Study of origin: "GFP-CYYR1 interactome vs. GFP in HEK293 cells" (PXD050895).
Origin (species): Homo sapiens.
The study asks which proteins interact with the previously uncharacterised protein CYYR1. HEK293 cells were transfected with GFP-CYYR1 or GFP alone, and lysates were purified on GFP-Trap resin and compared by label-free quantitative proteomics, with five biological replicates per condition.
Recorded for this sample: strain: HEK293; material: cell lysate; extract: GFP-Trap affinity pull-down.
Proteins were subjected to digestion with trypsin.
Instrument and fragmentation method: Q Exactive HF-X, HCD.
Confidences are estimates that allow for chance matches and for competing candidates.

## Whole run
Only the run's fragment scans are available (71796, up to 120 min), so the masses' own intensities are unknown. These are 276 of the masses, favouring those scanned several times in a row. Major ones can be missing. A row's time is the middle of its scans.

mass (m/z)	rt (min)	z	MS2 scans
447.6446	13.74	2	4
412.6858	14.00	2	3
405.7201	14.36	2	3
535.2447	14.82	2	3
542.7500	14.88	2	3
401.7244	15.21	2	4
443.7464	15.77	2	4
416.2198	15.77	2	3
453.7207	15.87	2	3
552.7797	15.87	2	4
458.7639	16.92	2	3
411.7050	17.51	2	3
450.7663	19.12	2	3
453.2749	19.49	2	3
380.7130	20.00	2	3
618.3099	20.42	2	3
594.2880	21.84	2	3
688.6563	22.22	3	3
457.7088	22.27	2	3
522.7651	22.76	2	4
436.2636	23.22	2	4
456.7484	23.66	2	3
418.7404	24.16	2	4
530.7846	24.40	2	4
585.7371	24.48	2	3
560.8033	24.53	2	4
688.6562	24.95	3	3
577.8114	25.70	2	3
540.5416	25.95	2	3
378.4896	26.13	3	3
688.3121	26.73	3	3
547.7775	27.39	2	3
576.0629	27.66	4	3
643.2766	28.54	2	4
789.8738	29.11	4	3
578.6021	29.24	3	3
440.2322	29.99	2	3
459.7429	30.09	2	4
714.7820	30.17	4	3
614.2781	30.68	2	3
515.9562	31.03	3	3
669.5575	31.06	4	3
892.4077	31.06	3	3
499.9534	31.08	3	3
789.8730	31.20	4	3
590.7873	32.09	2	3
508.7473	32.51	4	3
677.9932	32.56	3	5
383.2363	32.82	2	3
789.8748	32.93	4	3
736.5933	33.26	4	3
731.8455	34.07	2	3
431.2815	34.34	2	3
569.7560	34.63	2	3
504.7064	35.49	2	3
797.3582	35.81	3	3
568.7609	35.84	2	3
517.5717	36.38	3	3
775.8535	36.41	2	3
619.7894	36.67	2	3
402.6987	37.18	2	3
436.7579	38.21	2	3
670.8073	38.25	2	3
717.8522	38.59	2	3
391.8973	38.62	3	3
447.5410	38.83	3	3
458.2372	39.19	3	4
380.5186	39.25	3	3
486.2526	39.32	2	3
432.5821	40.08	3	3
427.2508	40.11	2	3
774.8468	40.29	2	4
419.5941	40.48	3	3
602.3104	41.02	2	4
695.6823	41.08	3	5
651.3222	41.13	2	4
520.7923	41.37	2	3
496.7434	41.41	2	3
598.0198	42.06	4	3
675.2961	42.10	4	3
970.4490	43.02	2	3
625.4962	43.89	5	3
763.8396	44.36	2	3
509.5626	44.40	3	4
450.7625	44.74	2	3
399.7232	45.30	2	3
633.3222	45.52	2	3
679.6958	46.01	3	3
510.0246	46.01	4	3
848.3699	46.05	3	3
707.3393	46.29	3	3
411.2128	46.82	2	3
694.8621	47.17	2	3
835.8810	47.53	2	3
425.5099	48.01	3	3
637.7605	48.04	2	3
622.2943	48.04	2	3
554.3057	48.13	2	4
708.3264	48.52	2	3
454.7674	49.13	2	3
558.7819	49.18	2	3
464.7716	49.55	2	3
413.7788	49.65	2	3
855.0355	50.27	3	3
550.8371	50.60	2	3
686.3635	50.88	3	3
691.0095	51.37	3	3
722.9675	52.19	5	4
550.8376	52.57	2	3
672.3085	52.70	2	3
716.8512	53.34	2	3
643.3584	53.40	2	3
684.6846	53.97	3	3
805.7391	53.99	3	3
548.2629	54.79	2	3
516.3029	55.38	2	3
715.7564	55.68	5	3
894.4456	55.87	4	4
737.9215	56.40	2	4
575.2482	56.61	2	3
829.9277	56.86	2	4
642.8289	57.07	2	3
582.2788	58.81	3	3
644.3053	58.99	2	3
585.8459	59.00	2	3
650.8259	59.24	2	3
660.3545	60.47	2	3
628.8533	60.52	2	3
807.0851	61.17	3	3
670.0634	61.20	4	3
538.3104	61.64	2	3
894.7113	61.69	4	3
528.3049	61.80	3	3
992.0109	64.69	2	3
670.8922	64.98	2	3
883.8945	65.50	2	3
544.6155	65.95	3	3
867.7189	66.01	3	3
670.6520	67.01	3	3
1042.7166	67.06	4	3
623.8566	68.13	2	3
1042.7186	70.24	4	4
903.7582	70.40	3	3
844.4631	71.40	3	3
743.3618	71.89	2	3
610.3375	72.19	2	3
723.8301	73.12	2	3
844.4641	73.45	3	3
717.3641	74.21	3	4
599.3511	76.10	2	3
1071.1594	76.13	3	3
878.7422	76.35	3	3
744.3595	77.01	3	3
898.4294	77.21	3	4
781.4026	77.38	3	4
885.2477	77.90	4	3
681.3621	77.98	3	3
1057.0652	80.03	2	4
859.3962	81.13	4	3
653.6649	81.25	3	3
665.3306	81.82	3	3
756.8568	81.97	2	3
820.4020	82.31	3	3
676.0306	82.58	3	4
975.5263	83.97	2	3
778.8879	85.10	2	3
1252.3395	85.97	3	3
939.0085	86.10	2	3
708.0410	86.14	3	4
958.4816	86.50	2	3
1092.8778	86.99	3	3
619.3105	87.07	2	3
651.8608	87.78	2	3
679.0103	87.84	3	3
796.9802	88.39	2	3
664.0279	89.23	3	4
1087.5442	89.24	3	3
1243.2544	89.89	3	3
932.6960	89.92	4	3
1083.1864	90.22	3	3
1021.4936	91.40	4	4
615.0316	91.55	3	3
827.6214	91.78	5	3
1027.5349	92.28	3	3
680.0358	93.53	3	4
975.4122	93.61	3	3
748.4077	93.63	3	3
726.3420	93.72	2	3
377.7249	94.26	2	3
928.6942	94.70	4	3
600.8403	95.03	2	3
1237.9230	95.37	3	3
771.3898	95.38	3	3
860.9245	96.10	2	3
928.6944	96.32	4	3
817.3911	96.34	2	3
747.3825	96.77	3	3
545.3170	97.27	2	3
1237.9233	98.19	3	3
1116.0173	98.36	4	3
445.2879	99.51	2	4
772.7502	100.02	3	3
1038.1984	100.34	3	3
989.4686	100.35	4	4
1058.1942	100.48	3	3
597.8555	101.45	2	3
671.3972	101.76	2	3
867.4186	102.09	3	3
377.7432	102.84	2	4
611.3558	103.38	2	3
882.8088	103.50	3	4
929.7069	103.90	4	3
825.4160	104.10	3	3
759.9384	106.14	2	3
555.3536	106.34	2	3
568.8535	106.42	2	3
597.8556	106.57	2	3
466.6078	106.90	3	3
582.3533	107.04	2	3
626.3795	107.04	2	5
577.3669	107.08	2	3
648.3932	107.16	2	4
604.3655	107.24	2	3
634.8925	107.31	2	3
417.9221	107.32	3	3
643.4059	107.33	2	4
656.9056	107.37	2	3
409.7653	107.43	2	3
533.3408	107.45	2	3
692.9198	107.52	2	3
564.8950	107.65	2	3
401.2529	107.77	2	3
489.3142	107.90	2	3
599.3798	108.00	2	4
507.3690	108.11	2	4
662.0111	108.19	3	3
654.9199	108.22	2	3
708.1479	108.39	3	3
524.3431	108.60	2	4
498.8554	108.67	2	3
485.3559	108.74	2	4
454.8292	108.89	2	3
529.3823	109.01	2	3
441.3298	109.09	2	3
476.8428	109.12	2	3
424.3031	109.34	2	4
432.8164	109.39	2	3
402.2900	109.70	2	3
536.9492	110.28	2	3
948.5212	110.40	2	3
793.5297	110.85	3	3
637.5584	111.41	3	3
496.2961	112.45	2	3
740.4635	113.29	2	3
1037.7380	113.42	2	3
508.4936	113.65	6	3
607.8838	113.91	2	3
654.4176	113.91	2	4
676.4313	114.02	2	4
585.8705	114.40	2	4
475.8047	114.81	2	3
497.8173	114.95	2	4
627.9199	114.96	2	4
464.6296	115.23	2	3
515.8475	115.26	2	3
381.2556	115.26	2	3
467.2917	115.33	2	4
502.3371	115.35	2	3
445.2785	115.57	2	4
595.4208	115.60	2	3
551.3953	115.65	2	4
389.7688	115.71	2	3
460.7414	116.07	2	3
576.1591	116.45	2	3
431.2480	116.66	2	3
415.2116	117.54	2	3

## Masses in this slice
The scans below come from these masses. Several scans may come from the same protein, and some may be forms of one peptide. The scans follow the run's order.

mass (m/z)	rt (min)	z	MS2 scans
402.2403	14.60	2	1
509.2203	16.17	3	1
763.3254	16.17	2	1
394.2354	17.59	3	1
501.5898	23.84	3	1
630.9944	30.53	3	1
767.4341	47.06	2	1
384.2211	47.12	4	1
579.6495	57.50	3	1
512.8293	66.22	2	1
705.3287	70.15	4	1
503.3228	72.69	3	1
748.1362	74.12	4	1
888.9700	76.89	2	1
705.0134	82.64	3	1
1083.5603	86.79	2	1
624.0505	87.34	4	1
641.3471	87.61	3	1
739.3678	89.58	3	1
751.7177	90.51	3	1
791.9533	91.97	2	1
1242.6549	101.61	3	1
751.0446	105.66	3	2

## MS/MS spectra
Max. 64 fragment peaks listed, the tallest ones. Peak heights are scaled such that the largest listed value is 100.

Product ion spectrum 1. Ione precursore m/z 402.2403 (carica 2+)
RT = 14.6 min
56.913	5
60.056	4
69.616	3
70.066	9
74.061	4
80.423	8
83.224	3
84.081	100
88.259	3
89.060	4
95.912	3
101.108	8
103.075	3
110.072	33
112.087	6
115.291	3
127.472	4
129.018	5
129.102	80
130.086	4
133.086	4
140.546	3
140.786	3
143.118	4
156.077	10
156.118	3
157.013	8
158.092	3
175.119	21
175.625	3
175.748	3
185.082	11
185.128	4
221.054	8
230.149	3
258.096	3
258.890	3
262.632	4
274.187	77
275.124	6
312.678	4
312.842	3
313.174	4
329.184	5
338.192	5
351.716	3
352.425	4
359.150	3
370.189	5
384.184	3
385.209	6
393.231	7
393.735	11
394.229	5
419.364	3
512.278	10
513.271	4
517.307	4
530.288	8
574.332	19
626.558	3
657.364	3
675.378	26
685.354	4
Identified fragments:
- 175.119: y1
- 274.187: y2
- 517.307: y4
- 574.332: y5
- 675.378: y6
- 338.192: y6^2
- 230.149: b2
- 530.288: b5
- 158.092: y1-17
- 657.364: y6-18
- 329.184: y6-18^2
- 512.278: b5-18
- 513.271: b5-17
- 101.108: a1
- 393.231: precursor-18^2
- 74.061: immonium T
- 84.081: immonium K-17
- 112.087: immonium R-17
Sequence: KTGKDVR
Est. probability: 0.98

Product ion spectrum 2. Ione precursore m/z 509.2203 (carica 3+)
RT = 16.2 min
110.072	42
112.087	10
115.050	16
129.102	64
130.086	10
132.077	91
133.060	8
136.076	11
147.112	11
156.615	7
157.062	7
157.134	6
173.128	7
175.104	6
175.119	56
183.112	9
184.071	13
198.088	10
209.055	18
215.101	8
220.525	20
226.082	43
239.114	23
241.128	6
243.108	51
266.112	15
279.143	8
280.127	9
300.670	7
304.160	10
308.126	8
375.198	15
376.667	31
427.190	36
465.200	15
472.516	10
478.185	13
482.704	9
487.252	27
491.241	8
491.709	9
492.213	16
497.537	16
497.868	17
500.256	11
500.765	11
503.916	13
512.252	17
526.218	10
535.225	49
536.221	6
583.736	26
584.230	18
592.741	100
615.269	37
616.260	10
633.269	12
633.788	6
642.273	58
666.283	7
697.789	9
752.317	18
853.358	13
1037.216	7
Identified fragments:
- 175.119: y1
- 304.160: y2
- 375.198: y3
- 512.252: y4
- 615.269: y5
- 752.317: y6
- 376.667: y6^2
- 853.358: y7
- 427.190: y7^2
- 491.709: y8^2
- 535.225: y9^2
- 592.741: y10^2
- 642.273: y11^2
- 243.108: b2
- 482.704: y8-18^2
- 583.736: y10-18^2
- 584.230: y10-17^2
- 633.269: y11-18^2
- 697.789: y12-17^2
- 226.082: b2-17
- 526.218: b5-18
- 215.101: internal VD
- 239.114: internal TH
- 110.072: immonium H
- 112.087: immonium R-17
Sequence: NQVDSETHCHAER
Est. probability: 0.99

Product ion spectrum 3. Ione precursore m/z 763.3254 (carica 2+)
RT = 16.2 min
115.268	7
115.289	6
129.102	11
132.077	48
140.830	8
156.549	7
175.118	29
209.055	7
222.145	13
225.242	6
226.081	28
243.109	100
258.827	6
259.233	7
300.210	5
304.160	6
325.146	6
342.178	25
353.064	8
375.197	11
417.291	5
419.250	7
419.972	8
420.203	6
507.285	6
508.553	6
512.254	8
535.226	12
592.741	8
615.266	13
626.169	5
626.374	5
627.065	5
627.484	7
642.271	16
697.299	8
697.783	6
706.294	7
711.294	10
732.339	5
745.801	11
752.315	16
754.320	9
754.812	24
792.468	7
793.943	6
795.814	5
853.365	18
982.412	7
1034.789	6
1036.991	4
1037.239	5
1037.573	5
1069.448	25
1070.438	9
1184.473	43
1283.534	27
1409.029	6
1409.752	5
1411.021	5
Same neutral mass as scan 2, in a different charge state and at about the same time. Recurring here: scan 2's y3, y4, y5, y6, y7, y9^2, y10^2 and y11^2.
Identified fragments:
- 175.118: y1
- 304.160: y2
- 375.197: y3
- 512.254: y4
- 615.266: y5
- 752.315: y6
- 853.365: y7
- 982.412: y8
- 1069.448: y9
- 535.226: y9^2
- 1184.473: y10
- 592.741: y10^2
- 1283.534: y11
- 642.271: y11^2
- 706.294: y12^2
- 243.109: b2
- 342.178: b3
- 697.299: y12-18^2
- 697.783: y12-17^2
- 226.081: b2-17
- 325.146: b3-17
- 754.320: precursor-18^2
- 754.812: precursor-17^2
Sequence: NQVDSETHCHAER
Est. probability: 0.99

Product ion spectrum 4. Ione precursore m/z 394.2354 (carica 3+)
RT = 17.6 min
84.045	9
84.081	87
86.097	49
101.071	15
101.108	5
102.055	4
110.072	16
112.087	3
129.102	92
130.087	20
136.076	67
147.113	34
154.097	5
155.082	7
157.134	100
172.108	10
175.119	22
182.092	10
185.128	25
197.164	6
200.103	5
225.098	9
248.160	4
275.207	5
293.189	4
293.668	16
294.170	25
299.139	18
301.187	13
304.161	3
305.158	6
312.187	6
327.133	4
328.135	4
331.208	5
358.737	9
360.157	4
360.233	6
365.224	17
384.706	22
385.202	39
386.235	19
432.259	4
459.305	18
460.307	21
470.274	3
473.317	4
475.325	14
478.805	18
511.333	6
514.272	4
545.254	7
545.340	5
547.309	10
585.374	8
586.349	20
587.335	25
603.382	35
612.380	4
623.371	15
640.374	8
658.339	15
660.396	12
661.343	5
Identified fragments:
- 175.119: y1
- 473.317: y4
- 478.805: y8^2
- 365.224: y9^3
- 225.098: b2
- 305.158: b5^2
- 84.081: immonium K-17
- 86.097: immonium L/I
- 101.108: immonium K
- 110.072: immonium H
- 112.087: immonium R-17
Sequence: SHIRDVAVKR
Est. probability: 0.90

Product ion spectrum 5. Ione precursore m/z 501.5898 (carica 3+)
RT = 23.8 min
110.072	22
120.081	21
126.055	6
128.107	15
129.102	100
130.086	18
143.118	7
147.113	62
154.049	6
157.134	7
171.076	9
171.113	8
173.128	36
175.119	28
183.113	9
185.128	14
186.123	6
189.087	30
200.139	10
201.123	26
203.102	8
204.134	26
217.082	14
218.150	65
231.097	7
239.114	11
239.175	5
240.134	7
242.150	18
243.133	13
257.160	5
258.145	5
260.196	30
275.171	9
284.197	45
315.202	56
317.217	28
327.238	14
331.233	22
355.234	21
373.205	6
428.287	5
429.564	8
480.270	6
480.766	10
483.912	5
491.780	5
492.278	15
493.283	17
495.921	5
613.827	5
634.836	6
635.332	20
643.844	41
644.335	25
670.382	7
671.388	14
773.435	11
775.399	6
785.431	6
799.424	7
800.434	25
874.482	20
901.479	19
Identified fragments:
- 175.119: y1
- 373.205: y5^2
- 643.844: y10^2
- 429.564: y10^3
- 217.082: b2
- 634.836: y10-18^2
- 635.332: y10-17^2
- 189.087: a2
- 495.921: precursor-17^3
Sequence: SEGELLERERER
Est. probability: 0.90

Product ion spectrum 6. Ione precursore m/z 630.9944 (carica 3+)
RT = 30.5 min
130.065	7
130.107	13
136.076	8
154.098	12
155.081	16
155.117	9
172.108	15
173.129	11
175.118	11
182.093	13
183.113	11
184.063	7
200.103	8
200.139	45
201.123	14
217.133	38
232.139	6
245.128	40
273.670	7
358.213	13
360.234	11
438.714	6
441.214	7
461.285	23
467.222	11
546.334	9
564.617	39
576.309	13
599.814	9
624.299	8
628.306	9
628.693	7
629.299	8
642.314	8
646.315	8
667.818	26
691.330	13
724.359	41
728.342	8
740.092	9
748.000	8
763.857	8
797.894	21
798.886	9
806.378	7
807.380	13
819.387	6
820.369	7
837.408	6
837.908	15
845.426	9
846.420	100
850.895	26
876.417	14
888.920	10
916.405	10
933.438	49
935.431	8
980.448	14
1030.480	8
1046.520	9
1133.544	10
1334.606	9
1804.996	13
Identified fragments:
- 360.234: y3
- 461.285: y4
- 576.309: y5
- 691.330: y6
- 819.387: y7
- 876.417: y8
- 438.714: y8^2
- 933.438: y9
- 467.222: y9^2
- 1046.520: y10
- 1133.544: y11
- 624.299: y12^2
- 667.818: y13^2
- 724.359: y14^2
- 797.894: y15^2
- 846.420: y16^2
- 564.617: y16^3
- 200.139: b2
- 172.108: y3-17^2
- 916.405: y9-17
- 837.408: y16-18^2
- 837.908: y16-17^2
- 183.113: b2-17
- 173.129: internal LS-28
- 201.123: internal LS
- 217.133: internal PF-28
- 245.128: internal PF
- 358.213: internal PFL
- 646.315: internal PFLSNS
Sequence: AKPFLSNSLGGQDDTRGK
Est. probability: 0.99

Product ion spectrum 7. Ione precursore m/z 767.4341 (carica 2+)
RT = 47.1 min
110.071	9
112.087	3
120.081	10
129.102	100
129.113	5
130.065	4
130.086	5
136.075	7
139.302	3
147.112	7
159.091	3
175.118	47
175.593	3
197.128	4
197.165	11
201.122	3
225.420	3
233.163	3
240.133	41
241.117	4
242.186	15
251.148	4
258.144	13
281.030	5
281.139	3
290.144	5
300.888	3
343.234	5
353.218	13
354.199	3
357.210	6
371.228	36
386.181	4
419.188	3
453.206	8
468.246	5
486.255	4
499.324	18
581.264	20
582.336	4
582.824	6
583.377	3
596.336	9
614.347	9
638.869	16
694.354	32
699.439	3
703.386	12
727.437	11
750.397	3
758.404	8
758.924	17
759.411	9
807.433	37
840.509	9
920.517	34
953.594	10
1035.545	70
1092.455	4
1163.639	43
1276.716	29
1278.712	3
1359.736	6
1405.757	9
Identified fragments:
- 175.118: y1
- 290.144: y2
- 453.206: y3
- 581.264: y4
- 694.354: y5
- 807.433: y6
- 920.517: y7
- 1035.545: y8
- 1163.639: y9
- 582.336: y9^2
- 1276.716: y10
- 638.869: y10^2
- 1405.757: y11
- 703.386: y11^2
- 258.144: b2
- 371.228: b3
- 499.324: b4
- 614.347: b5
- 727.437: b6
- 840.509: b7
- 953.594: b8
- 1359.736: b11
- 240.133: b2-18
- 241.117: b2-17
- 353.218: b3-18
- 354.199: b3-17
- 596.336: b5-18
- 343.234: a3
- 699.439: a6
- 758.924: precursor-17^2
- 242.186: internal IK
- 357.210: internal IKD
- 486.255: internal EIKD
- 112.087: immonium R-17
- 129.113: immonium R
- 136.075: immonium Y
Sequence: KEIKDILIQYDR
Est. probability: 0.99

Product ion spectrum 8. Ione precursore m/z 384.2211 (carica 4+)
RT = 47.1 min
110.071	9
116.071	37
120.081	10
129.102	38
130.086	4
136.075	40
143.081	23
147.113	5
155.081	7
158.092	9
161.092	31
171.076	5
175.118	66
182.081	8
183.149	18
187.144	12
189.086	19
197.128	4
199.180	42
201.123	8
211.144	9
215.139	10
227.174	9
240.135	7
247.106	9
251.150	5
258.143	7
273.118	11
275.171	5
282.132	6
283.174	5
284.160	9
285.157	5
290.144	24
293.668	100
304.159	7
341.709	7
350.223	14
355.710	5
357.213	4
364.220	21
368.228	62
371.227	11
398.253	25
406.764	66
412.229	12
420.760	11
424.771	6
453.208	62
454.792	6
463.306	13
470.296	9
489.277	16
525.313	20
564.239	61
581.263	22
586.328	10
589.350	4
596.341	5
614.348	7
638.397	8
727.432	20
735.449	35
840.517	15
Same neutral mass as scan 7, in a different charge state and at about the same time. Recurring here: that scan's b3, b5, b6, b7, y1, y2, y3 and y4.
Identified fragments:
- 175.118: y1
- 290.144: y2
- 453.208: y3
- 581.263: y4
- 258.143: b2
- 371.227: b3
- 614.348: b5
- 727.432: b6
- 364.220: b6^2
- 840.517: b7
- 420.760: b7^2
- 158.092: y1-17
- 273.118: y2-17
- 564.239: y4-17
- 282.132: y4-18^2
- 240.135: b2-18
- 596.341: b5-18
- 355.710: b6-17^2
- 357.213: internal IKD
- 470.296: internal IKDI
- 136.075: immonium Y
Sequence: KEIKDILIQYDR
Est. probability: 0.99
Probably co-isolated: STLIPILHQK (3+, m/z 383.90): y1 147.113, b2 189.086, y2 275.171, y3 412.229, y4 525.313, y5 638.397, y6 735.449

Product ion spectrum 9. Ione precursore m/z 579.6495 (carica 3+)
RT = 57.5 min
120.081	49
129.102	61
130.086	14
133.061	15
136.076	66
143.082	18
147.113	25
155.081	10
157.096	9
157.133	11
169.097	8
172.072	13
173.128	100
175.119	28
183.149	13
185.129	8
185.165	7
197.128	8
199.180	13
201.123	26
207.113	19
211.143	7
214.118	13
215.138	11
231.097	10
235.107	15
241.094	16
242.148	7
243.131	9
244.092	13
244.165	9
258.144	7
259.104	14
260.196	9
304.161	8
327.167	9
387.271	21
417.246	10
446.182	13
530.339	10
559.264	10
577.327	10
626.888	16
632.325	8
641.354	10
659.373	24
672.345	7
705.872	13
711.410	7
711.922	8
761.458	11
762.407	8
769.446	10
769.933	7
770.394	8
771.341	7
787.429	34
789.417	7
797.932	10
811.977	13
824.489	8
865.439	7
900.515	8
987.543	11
Identified fragments:
- 147.113: y1
- 244.165: y2
- 577.327: y10^2
- 244.092: b2
- 129.102: y1-18
- 130.086: y1-17
- 136.076: immonium Y
Sequence: DQQLVYSAGVYRLPK
Est. probability: 0.90

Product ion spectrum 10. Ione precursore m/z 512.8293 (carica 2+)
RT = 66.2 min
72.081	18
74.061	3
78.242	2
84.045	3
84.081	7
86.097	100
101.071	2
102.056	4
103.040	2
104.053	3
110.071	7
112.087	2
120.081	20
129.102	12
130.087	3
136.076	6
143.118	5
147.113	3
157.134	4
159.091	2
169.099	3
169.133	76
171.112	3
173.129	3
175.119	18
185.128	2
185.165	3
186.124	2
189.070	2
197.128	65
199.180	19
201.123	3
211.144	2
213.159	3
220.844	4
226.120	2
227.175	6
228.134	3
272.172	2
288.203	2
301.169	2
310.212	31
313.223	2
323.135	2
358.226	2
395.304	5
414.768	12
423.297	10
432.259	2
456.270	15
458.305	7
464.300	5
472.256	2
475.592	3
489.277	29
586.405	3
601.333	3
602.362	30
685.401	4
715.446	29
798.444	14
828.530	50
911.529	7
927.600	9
Identified fragments:
- 175.119: y1
- 432.259: y3
- 489.277: y4
- 602.362: y5
- 715.446: y6
- 358.226: y6^2
- 828.530: y7
- 414.768: y7^2
- 927.600: y8
- 464.300: y8^2
- 197.128: b2
- 310.212: b3
- 423.297: b4
- 472.256: y4-17
- 169.133: a2
- 395.304: a4
- 143.118: internal LG-28
- 171.112: internal LG
- 185.165: internal VL-28
- 186.124: internal GK
- 199.180: internal LL-28
- 213.159: internal VL
- 227.175: internal LL
- 72.081: immonium V
- 84.045: immonium E-18
- 84.081: immonium K-17
- 86.097: immonium L/I
- 102.056: immonium E
- 112.087: immonium R-17
Sequence: PVLLLGKER
Est. probability: 0.99

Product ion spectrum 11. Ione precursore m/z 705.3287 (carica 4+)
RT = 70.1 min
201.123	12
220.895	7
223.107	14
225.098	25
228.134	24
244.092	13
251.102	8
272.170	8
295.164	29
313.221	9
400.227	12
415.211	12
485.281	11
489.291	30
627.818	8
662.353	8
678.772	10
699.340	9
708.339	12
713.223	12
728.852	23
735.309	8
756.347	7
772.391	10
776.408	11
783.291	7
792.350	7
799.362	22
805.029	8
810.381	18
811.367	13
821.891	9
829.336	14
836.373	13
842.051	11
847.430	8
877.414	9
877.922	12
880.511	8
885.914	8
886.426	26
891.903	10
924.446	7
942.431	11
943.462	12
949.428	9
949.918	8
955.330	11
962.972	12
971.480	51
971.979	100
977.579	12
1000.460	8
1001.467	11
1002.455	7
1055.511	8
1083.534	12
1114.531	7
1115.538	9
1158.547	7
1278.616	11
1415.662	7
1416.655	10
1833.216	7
Identified fragments:
- 295.164: y2
- 225.098: b2
- 783.291: b8
- 955.330: b10
- 678.772: b13^2
- 735.309: b14^2
- 756.347: b21^3
- 799.362: b22^3
- 842.051: b23^3
Sequence: HSAAADDDGDKWSLLLNGRDEEQYI
Est. probability: 0.90

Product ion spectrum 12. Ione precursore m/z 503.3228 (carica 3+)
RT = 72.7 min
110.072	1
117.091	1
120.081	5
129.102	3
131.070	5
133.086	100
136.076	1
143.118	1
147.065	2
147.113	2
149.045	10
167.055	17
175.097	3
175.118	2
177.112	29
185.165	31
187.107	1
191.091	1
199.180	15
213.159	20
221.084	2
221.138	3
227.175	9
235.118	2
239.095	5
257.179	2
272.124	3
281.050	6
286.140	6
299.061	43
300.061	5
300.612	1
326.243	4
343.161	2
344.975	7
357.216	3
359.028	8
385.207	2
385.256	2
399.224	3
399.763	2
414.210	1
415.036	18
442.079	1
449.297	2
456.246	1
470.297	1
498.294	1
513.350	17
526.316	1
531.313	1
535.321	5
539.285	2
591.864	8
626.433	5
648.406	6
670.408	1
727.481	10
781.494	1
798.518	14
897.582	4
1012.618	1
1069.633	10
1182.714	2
Identified fragments:
- 147.113: y1
- 513.350: y4
- 257.179: y4^2
- 626.433: y5
- 727.481: y6
- 798.518: y7
- 399.763: y7^2
- 897.582: y8
- 449.297: y8^2
- 1012.618: y9
- 1069.633: y10
- 535.321: y10^2
- 1182.714: y11
- 591.864: y11^2
- 648.406: y12^2
- 470.297: y13^3
- 213.159: b2
- 326.243: b3
- 129.102: y1-18
- 498.294: y9-17^2
- 526.316: y10-18^2
- 185.165: a2
- 272.124: internal GDV
- 286.140: internal LGD
- 343.161: internal GDVA
- 385.207: internal LGDV
- 399.224: internal LLGD
Sequence: VLLLGDVATLPLRK
Est. probability: 0.99

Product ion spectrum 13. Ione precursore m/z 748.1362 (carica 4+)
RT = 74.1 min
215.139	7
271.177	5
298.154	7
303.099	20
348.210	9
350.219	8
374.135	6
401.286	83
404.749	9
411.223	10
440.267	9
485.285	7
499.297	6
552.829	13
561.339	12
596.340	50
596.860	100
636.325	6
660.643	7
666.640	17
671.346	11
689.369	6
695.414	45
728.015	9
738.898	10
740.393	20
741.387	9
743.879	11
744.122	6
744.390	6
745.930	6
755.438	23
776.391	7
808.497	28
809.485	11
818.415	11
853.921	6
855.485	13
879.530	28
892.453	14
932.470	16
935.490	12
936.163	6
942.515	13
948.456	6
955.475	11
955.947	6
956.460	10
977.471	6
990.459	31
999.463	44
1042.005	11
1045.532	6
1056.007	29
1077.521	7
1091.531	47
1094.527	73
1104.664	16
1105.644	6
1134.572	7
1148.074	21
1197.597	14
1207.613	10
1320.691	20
Identified fragments: -
Sequence: not identified

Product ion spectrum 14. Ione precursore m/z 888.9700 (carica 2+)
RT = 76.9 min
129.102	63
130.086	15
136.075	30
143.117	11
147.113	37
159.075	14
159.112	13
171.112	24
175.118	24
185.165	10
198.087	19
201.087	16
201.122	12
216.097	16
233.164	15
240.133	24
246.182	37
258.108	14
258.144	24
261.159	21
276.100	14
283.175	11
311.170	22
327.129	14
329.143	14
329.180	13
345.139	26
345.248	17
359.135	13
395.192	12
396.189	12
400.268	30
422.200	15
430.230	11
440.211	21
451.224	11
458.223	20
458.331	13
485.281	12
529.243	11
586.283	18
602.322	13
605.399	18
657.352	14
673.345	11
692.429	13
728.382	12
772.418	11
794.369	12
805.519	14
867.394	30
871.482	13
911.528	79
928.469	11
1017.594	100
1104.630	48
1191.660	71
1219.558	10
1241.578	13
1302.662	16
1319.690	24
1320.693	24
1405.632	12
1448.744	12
Identified fragments:
- 147.113: y1
- 246.182: y2
- 345.248: y3
- 458.331: y4
- 605.399: y5
- 692.429: y6
- 805.519: y7
- 1017.594: y9
- 1104.630: y10
- 1191.660: y11
- 1448.744: y13
- 171.112: b2
- 258.144: b3
- 329.180: b4
- 458.223: b5
- 586.283: b6
- 129.102: y1-18
- 130.086: y1-17
- 240.133: b3-18
- 311.170: b4-18
- 440.211: b5-18
- 143.117: a2
- 430.230: a5
- 159.075: internal SA
- 198.087: internal QS-18
- 201.087: internal AE
- 201.122: internal LS
- 216.097: internal QS
- 233.164: internal FL-28
- 258.108: internal EQ
- 261.159: internal FL
- 327.129: internal EQS-18
- 329.143: internal AEQ
- 345.139: internal EQS
Sequence: LGSAEQSSPDLSFLVVK
Est. probability: 0.99

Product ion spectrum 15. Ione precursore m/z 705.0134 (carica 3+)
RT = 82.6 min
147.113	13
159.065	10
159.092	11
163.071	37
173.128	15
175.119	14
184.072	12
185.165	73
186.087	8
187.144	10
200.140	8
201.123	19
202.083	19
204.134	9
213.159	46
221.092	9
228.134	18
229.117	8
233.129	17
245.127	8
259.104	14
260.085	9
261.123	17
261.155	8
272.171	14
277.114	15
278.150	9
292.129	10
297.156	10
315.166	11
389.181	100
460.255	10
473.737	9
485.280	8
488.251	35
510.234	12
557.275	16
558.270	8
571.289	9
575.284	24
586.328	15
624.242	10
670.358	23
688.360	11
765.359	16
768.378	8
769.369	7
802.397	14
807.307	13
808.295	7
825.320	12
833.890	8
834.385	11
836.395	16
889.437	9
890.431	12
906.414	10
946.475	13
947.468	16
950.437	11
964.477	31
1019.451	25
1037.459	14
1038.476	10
Identified fragments:
- 147.113: y1
- 204.134: y2
- 833.890: y14^2
- 890.431: y15^2
- 221.092: b2
- 834.385: y14^2 M+1
Sequence: YGIICM[+15.9949]EDLIHEIYTVGK
Est. probability: 0.90

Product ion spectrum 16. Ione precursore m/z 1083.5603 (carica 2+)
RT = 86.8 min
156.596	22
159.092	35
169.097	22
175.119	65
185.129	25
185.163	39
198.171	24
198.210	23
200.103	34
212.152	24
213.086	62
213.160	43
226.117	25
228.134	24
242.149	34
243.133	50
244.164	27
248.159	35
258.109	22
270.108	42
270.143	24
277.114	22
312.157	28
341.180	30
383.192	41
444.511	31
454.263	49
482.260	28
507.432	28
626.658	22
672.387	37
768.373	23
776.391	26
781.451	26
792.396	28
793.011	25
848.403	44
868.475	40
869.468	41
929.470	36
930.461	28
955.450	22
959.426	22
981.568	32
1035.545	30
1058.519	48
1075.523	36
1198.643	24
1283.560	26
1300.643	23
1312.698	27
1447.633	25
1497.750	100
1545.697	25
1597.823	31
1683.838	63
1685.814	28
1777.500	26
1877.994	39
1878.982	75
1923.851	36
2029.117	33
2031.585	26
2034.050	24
Identified fragments:
- 248.159: y2
- 781.451: y7
- 868.475: y8
- 981.568: y9
- 1497.750: y14
- 1683.838: y16
- 383.192: b4
- 482.260: b5
- 2034.050: y20-18
- 454.263: a5
Sequence: LGPDVSVGENCIISGSYILTK isolated at M+1
Est. probability: 0.90

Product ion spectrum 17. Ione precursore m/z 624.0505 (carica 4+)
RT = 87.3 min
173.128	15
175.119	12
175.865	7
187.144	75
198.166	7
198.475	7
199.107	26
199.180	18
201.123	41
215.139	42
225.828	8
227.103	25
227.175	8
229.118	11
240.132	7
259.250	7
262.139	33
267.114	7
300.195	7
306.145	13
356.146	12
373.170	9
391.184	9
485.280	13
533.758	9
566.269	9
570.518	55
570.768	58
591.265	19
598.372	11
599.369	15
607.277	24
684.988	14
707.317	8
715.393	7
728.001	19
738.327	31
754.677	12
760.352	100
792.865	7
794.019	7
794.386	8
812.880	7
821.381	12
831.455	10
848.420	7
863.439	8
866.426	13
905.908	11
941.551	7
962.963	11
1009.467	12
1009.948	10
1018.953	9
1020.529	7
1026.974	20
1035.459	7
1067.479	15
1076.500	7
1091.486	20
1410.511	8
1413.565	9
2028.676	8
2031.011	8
Identified fragments:
- 262.139: y2
- 391.184: y3
- 591.265: y5
- 738.327: y6
- 866.426: y7
- 533.758: y9^2
- 905.908: y15^2
- 1026.974: y17^2
- 684.988: y17^3
- 1091.486: y18^2
- 728.001: y18^3
- 760.352: y19^3
- 570.518: y19^4
- 215.139: b2
- 373.170: y3-18
- 848.420: y7-18
- 794.386: b7-18
- 187.144: a2
- 199.107: internal TP
- 227.103: internal PE
- 356.146: internal PEE
- 570.768: y19^4 M+1
Sequence: LTPEEIERMVNDAEKFAEEDK
Est. probability: 0.99

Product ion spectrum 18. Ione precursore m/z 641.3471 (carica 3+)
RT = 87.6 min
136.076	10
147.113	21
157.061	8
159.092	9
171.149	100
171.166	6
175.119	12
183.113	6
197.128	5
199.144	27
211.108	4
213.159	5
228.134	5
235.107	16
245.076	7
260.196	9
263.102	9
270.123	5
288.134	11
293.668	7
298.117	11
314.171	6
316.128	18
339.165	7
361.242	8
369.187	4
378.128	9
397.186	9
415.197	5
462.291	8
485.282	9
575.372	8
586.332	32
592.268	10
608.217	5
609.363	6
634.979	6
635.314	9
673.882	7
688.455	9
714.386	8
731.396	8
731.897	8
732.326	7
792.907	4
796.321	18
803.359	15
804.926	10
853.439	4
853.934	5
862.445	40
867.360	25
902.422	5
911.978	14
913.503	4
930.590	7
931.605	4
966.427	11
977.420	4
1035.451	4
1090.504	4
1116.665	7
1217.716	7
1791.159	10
Identified fragments:
- 147.113: y1
- 260.196: y2
- 361.242: y3
- 462.291: y4
- 575.372: y5
- 688.455: y6
- 930.590: y8
- 1116.665: y9
- 1217.716: y10
- 609.363: y10^2
- 673.882: y11^2
- 731.396: y12^2
- 804.926: y13^2
- 862.445: y14^2
- 911.978: y15^2
- 199.144: b2
- 314.171: b3
- 853.439: y14-18^2
- 853.934: y14-17^2
- 171.149: a2
- 235.107: internal DF-28
- 245.076: internal DE
- 263.102: internal DF
- 270.123: internal TW-18
- 288.134: internal TW
- 378.128: internal DFD
- 159.092: immonium W
- 731.897: y12^2 M+1
Sequence: VVDFDETWNKLLTTIK
Est. probability: 0.99

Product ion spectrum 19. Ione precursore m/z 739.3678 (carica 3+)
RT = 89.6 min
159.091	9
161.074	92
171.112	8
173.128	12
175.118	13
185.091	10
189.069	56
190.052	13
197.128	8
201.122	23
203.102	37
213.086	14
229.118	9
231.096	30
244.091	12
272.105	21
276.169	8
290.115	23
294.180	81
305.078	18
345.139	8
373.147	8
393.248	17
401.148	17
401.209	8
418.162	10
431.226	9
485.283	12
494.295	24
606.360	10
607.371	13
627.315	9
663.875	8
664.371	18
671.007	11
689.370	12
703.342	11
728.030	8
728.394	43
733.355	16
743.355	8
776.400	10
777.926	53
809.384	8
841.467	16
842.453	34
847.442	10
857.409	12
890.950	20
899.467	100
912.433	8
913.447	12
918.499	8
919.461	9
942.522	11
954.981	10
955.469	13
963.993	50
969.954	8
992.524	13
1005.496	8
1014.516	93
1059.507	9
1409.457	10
Identified fragments:
- 294.180: y2
- 393.248: y3
- 197.128: y3^2
- 494.295: y4
- 607.371: y5
- 841.467: y7
- 942.522: y8
- 606.360: y10^2
- 663.875: y11^2
- 728.394: y12^2
- 777.926: y13^2
- 842.453: y14^2
- 899.467: y15^2
- 963.993: y16^2
- 1014.516: y17^2
- 189.069: b2
- 290.115: b3
- 912.433: b16^2
- 276.169: y2-18
- 890.950: y15-17^2
- 954.981: y16-18^2
- 955.469: y16-17^2
- 1005.496: y17-18^2
- 272.105: b3-18
- 401.148: b4-18
- 161.074: a2
- 733.355: precursor-18^3
- 173.128: internal TV-28
- 201.122: internal TV
- 203.102: internal TE-28
- 213.086: internal TE-18
- 229.118: internal EV
- 231.096: internal TE
- 244.091: internal EN
- 345.139: internal TEN
Sequence: GMTENEVEDRLTSFITVFK
Est. probability: 0.99

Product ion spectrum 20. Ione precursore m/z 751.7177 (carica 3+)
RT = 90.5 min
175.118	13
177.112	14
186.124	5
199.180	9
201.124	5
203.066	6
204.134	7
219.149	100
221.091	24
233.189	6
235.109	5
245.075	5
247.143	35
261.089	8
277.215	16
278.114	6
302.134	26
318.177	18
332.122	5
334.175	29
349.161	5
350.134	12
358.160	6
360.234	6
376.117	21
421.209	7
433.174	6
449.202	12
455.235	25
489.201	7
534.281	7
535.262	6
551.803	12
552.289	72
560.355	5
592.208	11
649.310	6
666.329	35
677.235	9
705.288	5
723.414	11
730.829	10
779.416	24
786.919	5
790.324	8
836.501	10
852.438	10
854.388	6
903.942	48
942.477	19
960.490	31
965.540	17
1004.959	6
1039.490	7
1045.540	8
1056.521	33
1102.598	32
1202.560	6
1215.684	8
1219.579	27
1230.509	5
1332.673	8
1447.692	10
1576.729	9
Relative to scan 15, the neutral mass is about 140.11 Da heavier. The peaks in common include that scan's b2. Moved by the same mass, divided by the ion's charge: that scan's y14^2 to 903.942 (y15^2 here), y15^2 to 960.490 (y16^2 here).
Identified fragments:
- 175.118: y1
- 360.234: y3
- 560.355: y5
- 723.414: y6
- 836.501: y7
- 965.540: y8
- 1102.598: y9
- 551.803: y9^2
- 1215.684: y10
- 786.919: y13^2
- 852.438: y14^2
- 903.942: y15^2
- 960.490: y16^2
- 1045.540: y18^2
- 221.091: b2
- 334.175: b3
- 358.160: internal EDL
- 376.117: internal MED
- 421.209: internal YTVG
- 489.201: internal MEDL
Sequence: YGIICMEDLIHEIYTVGKR
Est. probability: 0.99

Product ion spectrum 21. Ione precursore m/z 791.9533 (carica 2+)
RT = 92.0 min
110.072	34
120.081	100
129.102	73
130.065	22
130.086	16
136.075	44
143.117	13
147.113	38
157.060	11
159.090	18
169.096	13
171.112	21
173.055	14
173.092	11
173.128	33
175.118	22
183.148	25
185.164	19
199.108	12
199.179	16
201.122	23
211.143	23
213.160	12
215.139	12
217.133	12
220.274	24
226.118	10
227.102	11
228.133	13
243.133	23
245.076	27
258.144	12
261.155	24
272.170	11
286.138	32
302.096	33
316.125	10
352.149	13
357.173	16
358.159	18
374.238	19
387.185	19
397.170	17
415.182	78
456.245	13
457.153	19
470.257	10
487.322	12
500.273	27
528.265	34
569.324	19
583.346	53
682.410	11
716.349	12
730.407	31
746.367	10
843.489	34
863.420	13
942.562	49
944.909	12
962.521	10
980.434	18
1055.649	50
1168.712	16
Identified fragments:
- 147.113: y1
- 261.155: y2
- 374.238: y3
- 487.322: y4
- 730.407: y6
- 843.489: y7
- 942.562: y8
- 1055.649: y9
- 171.112: b2
- 286.138: b3
- 415.182: b4
- 528.265: b5
- 129.102: y1-18
- 130.086: y1-17
- 397.170: b4-18
- 143.117: a2
- 258.144: a3
- 387.185: a4
- 500.273: a5
- 302.096: internal GDE
- 358.159: internal DEI
- 456.245: internal VINE
- 470.257: internal INEL
Sequence: IGDEIIVINELLNK
Est. probability: 0.99

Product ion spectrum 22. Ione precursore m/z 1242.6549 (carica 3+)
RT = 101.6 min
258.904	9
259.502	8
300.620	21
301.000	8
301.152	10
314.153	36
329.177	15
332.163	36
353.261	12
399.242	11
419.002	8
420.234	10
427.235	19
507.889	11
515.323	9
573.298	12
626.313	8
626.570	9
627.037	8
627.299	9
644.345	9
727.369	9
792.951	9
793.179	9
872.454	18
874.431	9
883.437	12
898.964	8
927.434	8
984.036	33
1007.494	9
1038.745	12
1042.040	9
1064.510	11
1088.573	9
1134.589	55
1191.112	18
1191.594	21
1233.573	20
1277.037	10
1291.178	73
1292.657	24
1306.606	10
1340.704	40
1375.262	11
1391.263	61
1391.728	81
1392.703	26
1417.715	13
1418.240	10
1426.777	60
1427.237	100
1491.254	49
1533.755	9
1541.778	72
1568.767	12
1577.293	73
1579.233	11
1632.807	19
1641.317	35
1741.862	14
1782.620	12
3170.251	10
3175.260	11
Identified fragments:
- 515.323: y4
- 872.454: y7
- 984.036: y16^2
- 1134.589: y19^2
- 1191.112: y20^2
- 1291.178: y22^2
- 1340.704: y23^2
- 1391.263: y24^2
- 1426.777: y25^2
- 1491.254: y26^2
- 1577.293: y28^2
- 1641.317: y29^2
- 332.163: b3
- 573.298: b5
- 644.345: b6
- 874.431: b8
- 1541.778: b28^2
- 1418.240: y25-17^2
- 1632.807: y29-17^2
- 314.153: b3-18
- 427.235: b4-18
- 727.369: b7-18
- 1741.862: b17-18
- 329.177: internal SLQ
Sequence: LMSLQATEATVVTLGEDNLIIREEQVPMELVQR
Est. probability: 0.90

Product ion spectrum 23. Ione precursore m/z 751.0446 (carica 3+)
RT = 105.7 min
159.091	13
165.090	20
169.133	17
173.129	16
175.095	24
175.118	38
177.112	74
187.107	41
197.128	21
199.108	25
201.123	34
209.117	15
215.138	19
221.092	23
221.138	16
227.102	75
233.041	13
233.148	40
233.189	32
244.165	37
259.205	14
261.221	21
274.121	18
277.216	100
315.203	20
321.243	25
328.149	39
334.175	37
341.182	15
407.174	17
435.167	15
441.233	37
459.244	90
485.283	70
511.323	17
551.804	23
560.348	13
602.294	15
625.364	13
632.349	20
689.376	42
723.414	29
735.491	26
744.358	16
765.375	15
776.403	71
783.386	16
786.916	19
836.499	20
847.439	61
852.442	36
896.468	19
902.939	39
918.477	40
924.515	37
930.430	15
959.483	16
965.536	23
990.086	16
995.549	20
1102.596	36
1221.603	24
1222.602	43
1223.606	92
Identified fragments:
- 175.118: y1
- 560.348: y5
- 723.414: y6
- 836.499: y7
- 965.536: y8
- 1102.596: y9
- 551.804: y9^2
- 902.939: y15^2
- 959.483: y16^2
- 221.092: b2
- 334.175: b3
Sequence: YGIICM[+15.9949]ED[-18.0106]LIHEIYTVGKR
Est. probability: 0.45
Other possibilities: YGIICM[+15.9949]E[-18.0106]DLIHEIYTVGKR - 0.40; something else - 0.15
The fragments leave the site open.

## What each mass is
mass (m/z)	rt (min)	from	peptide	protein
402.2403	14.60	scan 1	KTGKDVR	HSPA5
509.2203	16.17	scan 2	NQVDSETHCHAER	APOBEC3C
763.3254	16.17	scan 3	NQVDSETHCHAER	APOBEC3C
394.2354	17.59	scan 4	SHIRDVAVKR	SH3PXD2B (or a close relative)
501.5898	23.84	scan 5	SEGELLERERER	SH3PXD2B
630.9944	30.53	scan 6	AKPFLSNSLGGQDDTRGK	SH3PXD2B
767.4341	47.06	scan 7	KEIKDILIQYDR	RPS16
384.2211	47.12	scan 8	KEIKDILIQYDR	RPS16
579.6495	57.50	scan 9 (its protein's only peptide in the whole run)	DQQLVYSAGVYRLPK	ANAPC2 (rests on one peptide)
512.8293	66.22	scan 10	PVLLLGKER	RPS16
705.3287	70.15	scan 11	HSAAADDDGDKWSLLLNGRDEEQYI	ATP7B
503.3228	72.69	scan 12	VLLLGDVATLPLRK	ATP7B
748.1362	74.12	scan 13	unlabelled	-
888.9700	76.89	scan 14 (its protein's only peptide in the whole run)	LGSAEQSSPDLSFLVVK	PRIMPOL (rests on one peptide)
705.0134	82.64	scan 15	YGIICM[+15.9949]EDLIHEIYTVGK	RPL7
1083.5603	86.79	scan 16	LGPDVSVGENCIISGSYILTK isolated at M+1	FPGT
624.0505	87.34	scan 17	LTPEEIERMVNDAEKFAEEDK	HSPA5
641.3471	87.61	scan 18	VVDFDETWNKLLTTIK	CUL2
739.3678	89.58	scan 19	GMTENEVEDRLTSFITVFK	CUL2
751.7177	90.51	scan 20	YGIICMEDLIHEIYTVGKR	RPL7
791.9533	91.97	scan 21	IGDEIIVINELLNK	SKA1
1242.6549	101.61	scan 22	LMSLQATEATVVTLGEDNLIIREEQVPMELVQR	ATP7B
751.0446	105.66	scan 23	YGIICM[+15.9949]ED[-18.0106]LIHEIYTVGKR (site uncertain)	RPL7

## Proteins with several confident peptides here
- Scans 1 and 17: 2 peptides of Endoplasmic reticulum chaperone BiP (HSPA5, P11021). These scans cover residues 273-279 and 533-553 of its 654 residues.
- Scans 4, 5 and 6: 3 peptides of SH3 and PX domain-containing protein 2B (SH3PXD2B, A1X283). These scans cover residues 85-94, 532-543 and 804-821 of its 911 residues. 1 of the peptides could also come from a close relative.
- Scans 7, 8 and 10: 2 peptides of Small ribosomal subunit protein uS9 (RPS16, P62249). These scans cover residues 54-62 and 106-117 of its 146 residues.
- Scans 11, 12 and 22: 3 peptides of Copper-transporting ATPase 2 (ATP7B, P35670). These scans cover residues 795-827, 1042-1055 and 1441-1465 of its 1465 residues.
- Scans 15, 20 and 23: 2 peptides of Large ribosomal subunit protein uL30 (RPL7, P18124). These scans cover residues 182-200 of its 248 residues.
- Scans 18 and 19: 2 peptides of Cullin-2 (CUL2, Q13617). These scans cover residues 7-22 and 405-423 of its 745 residues.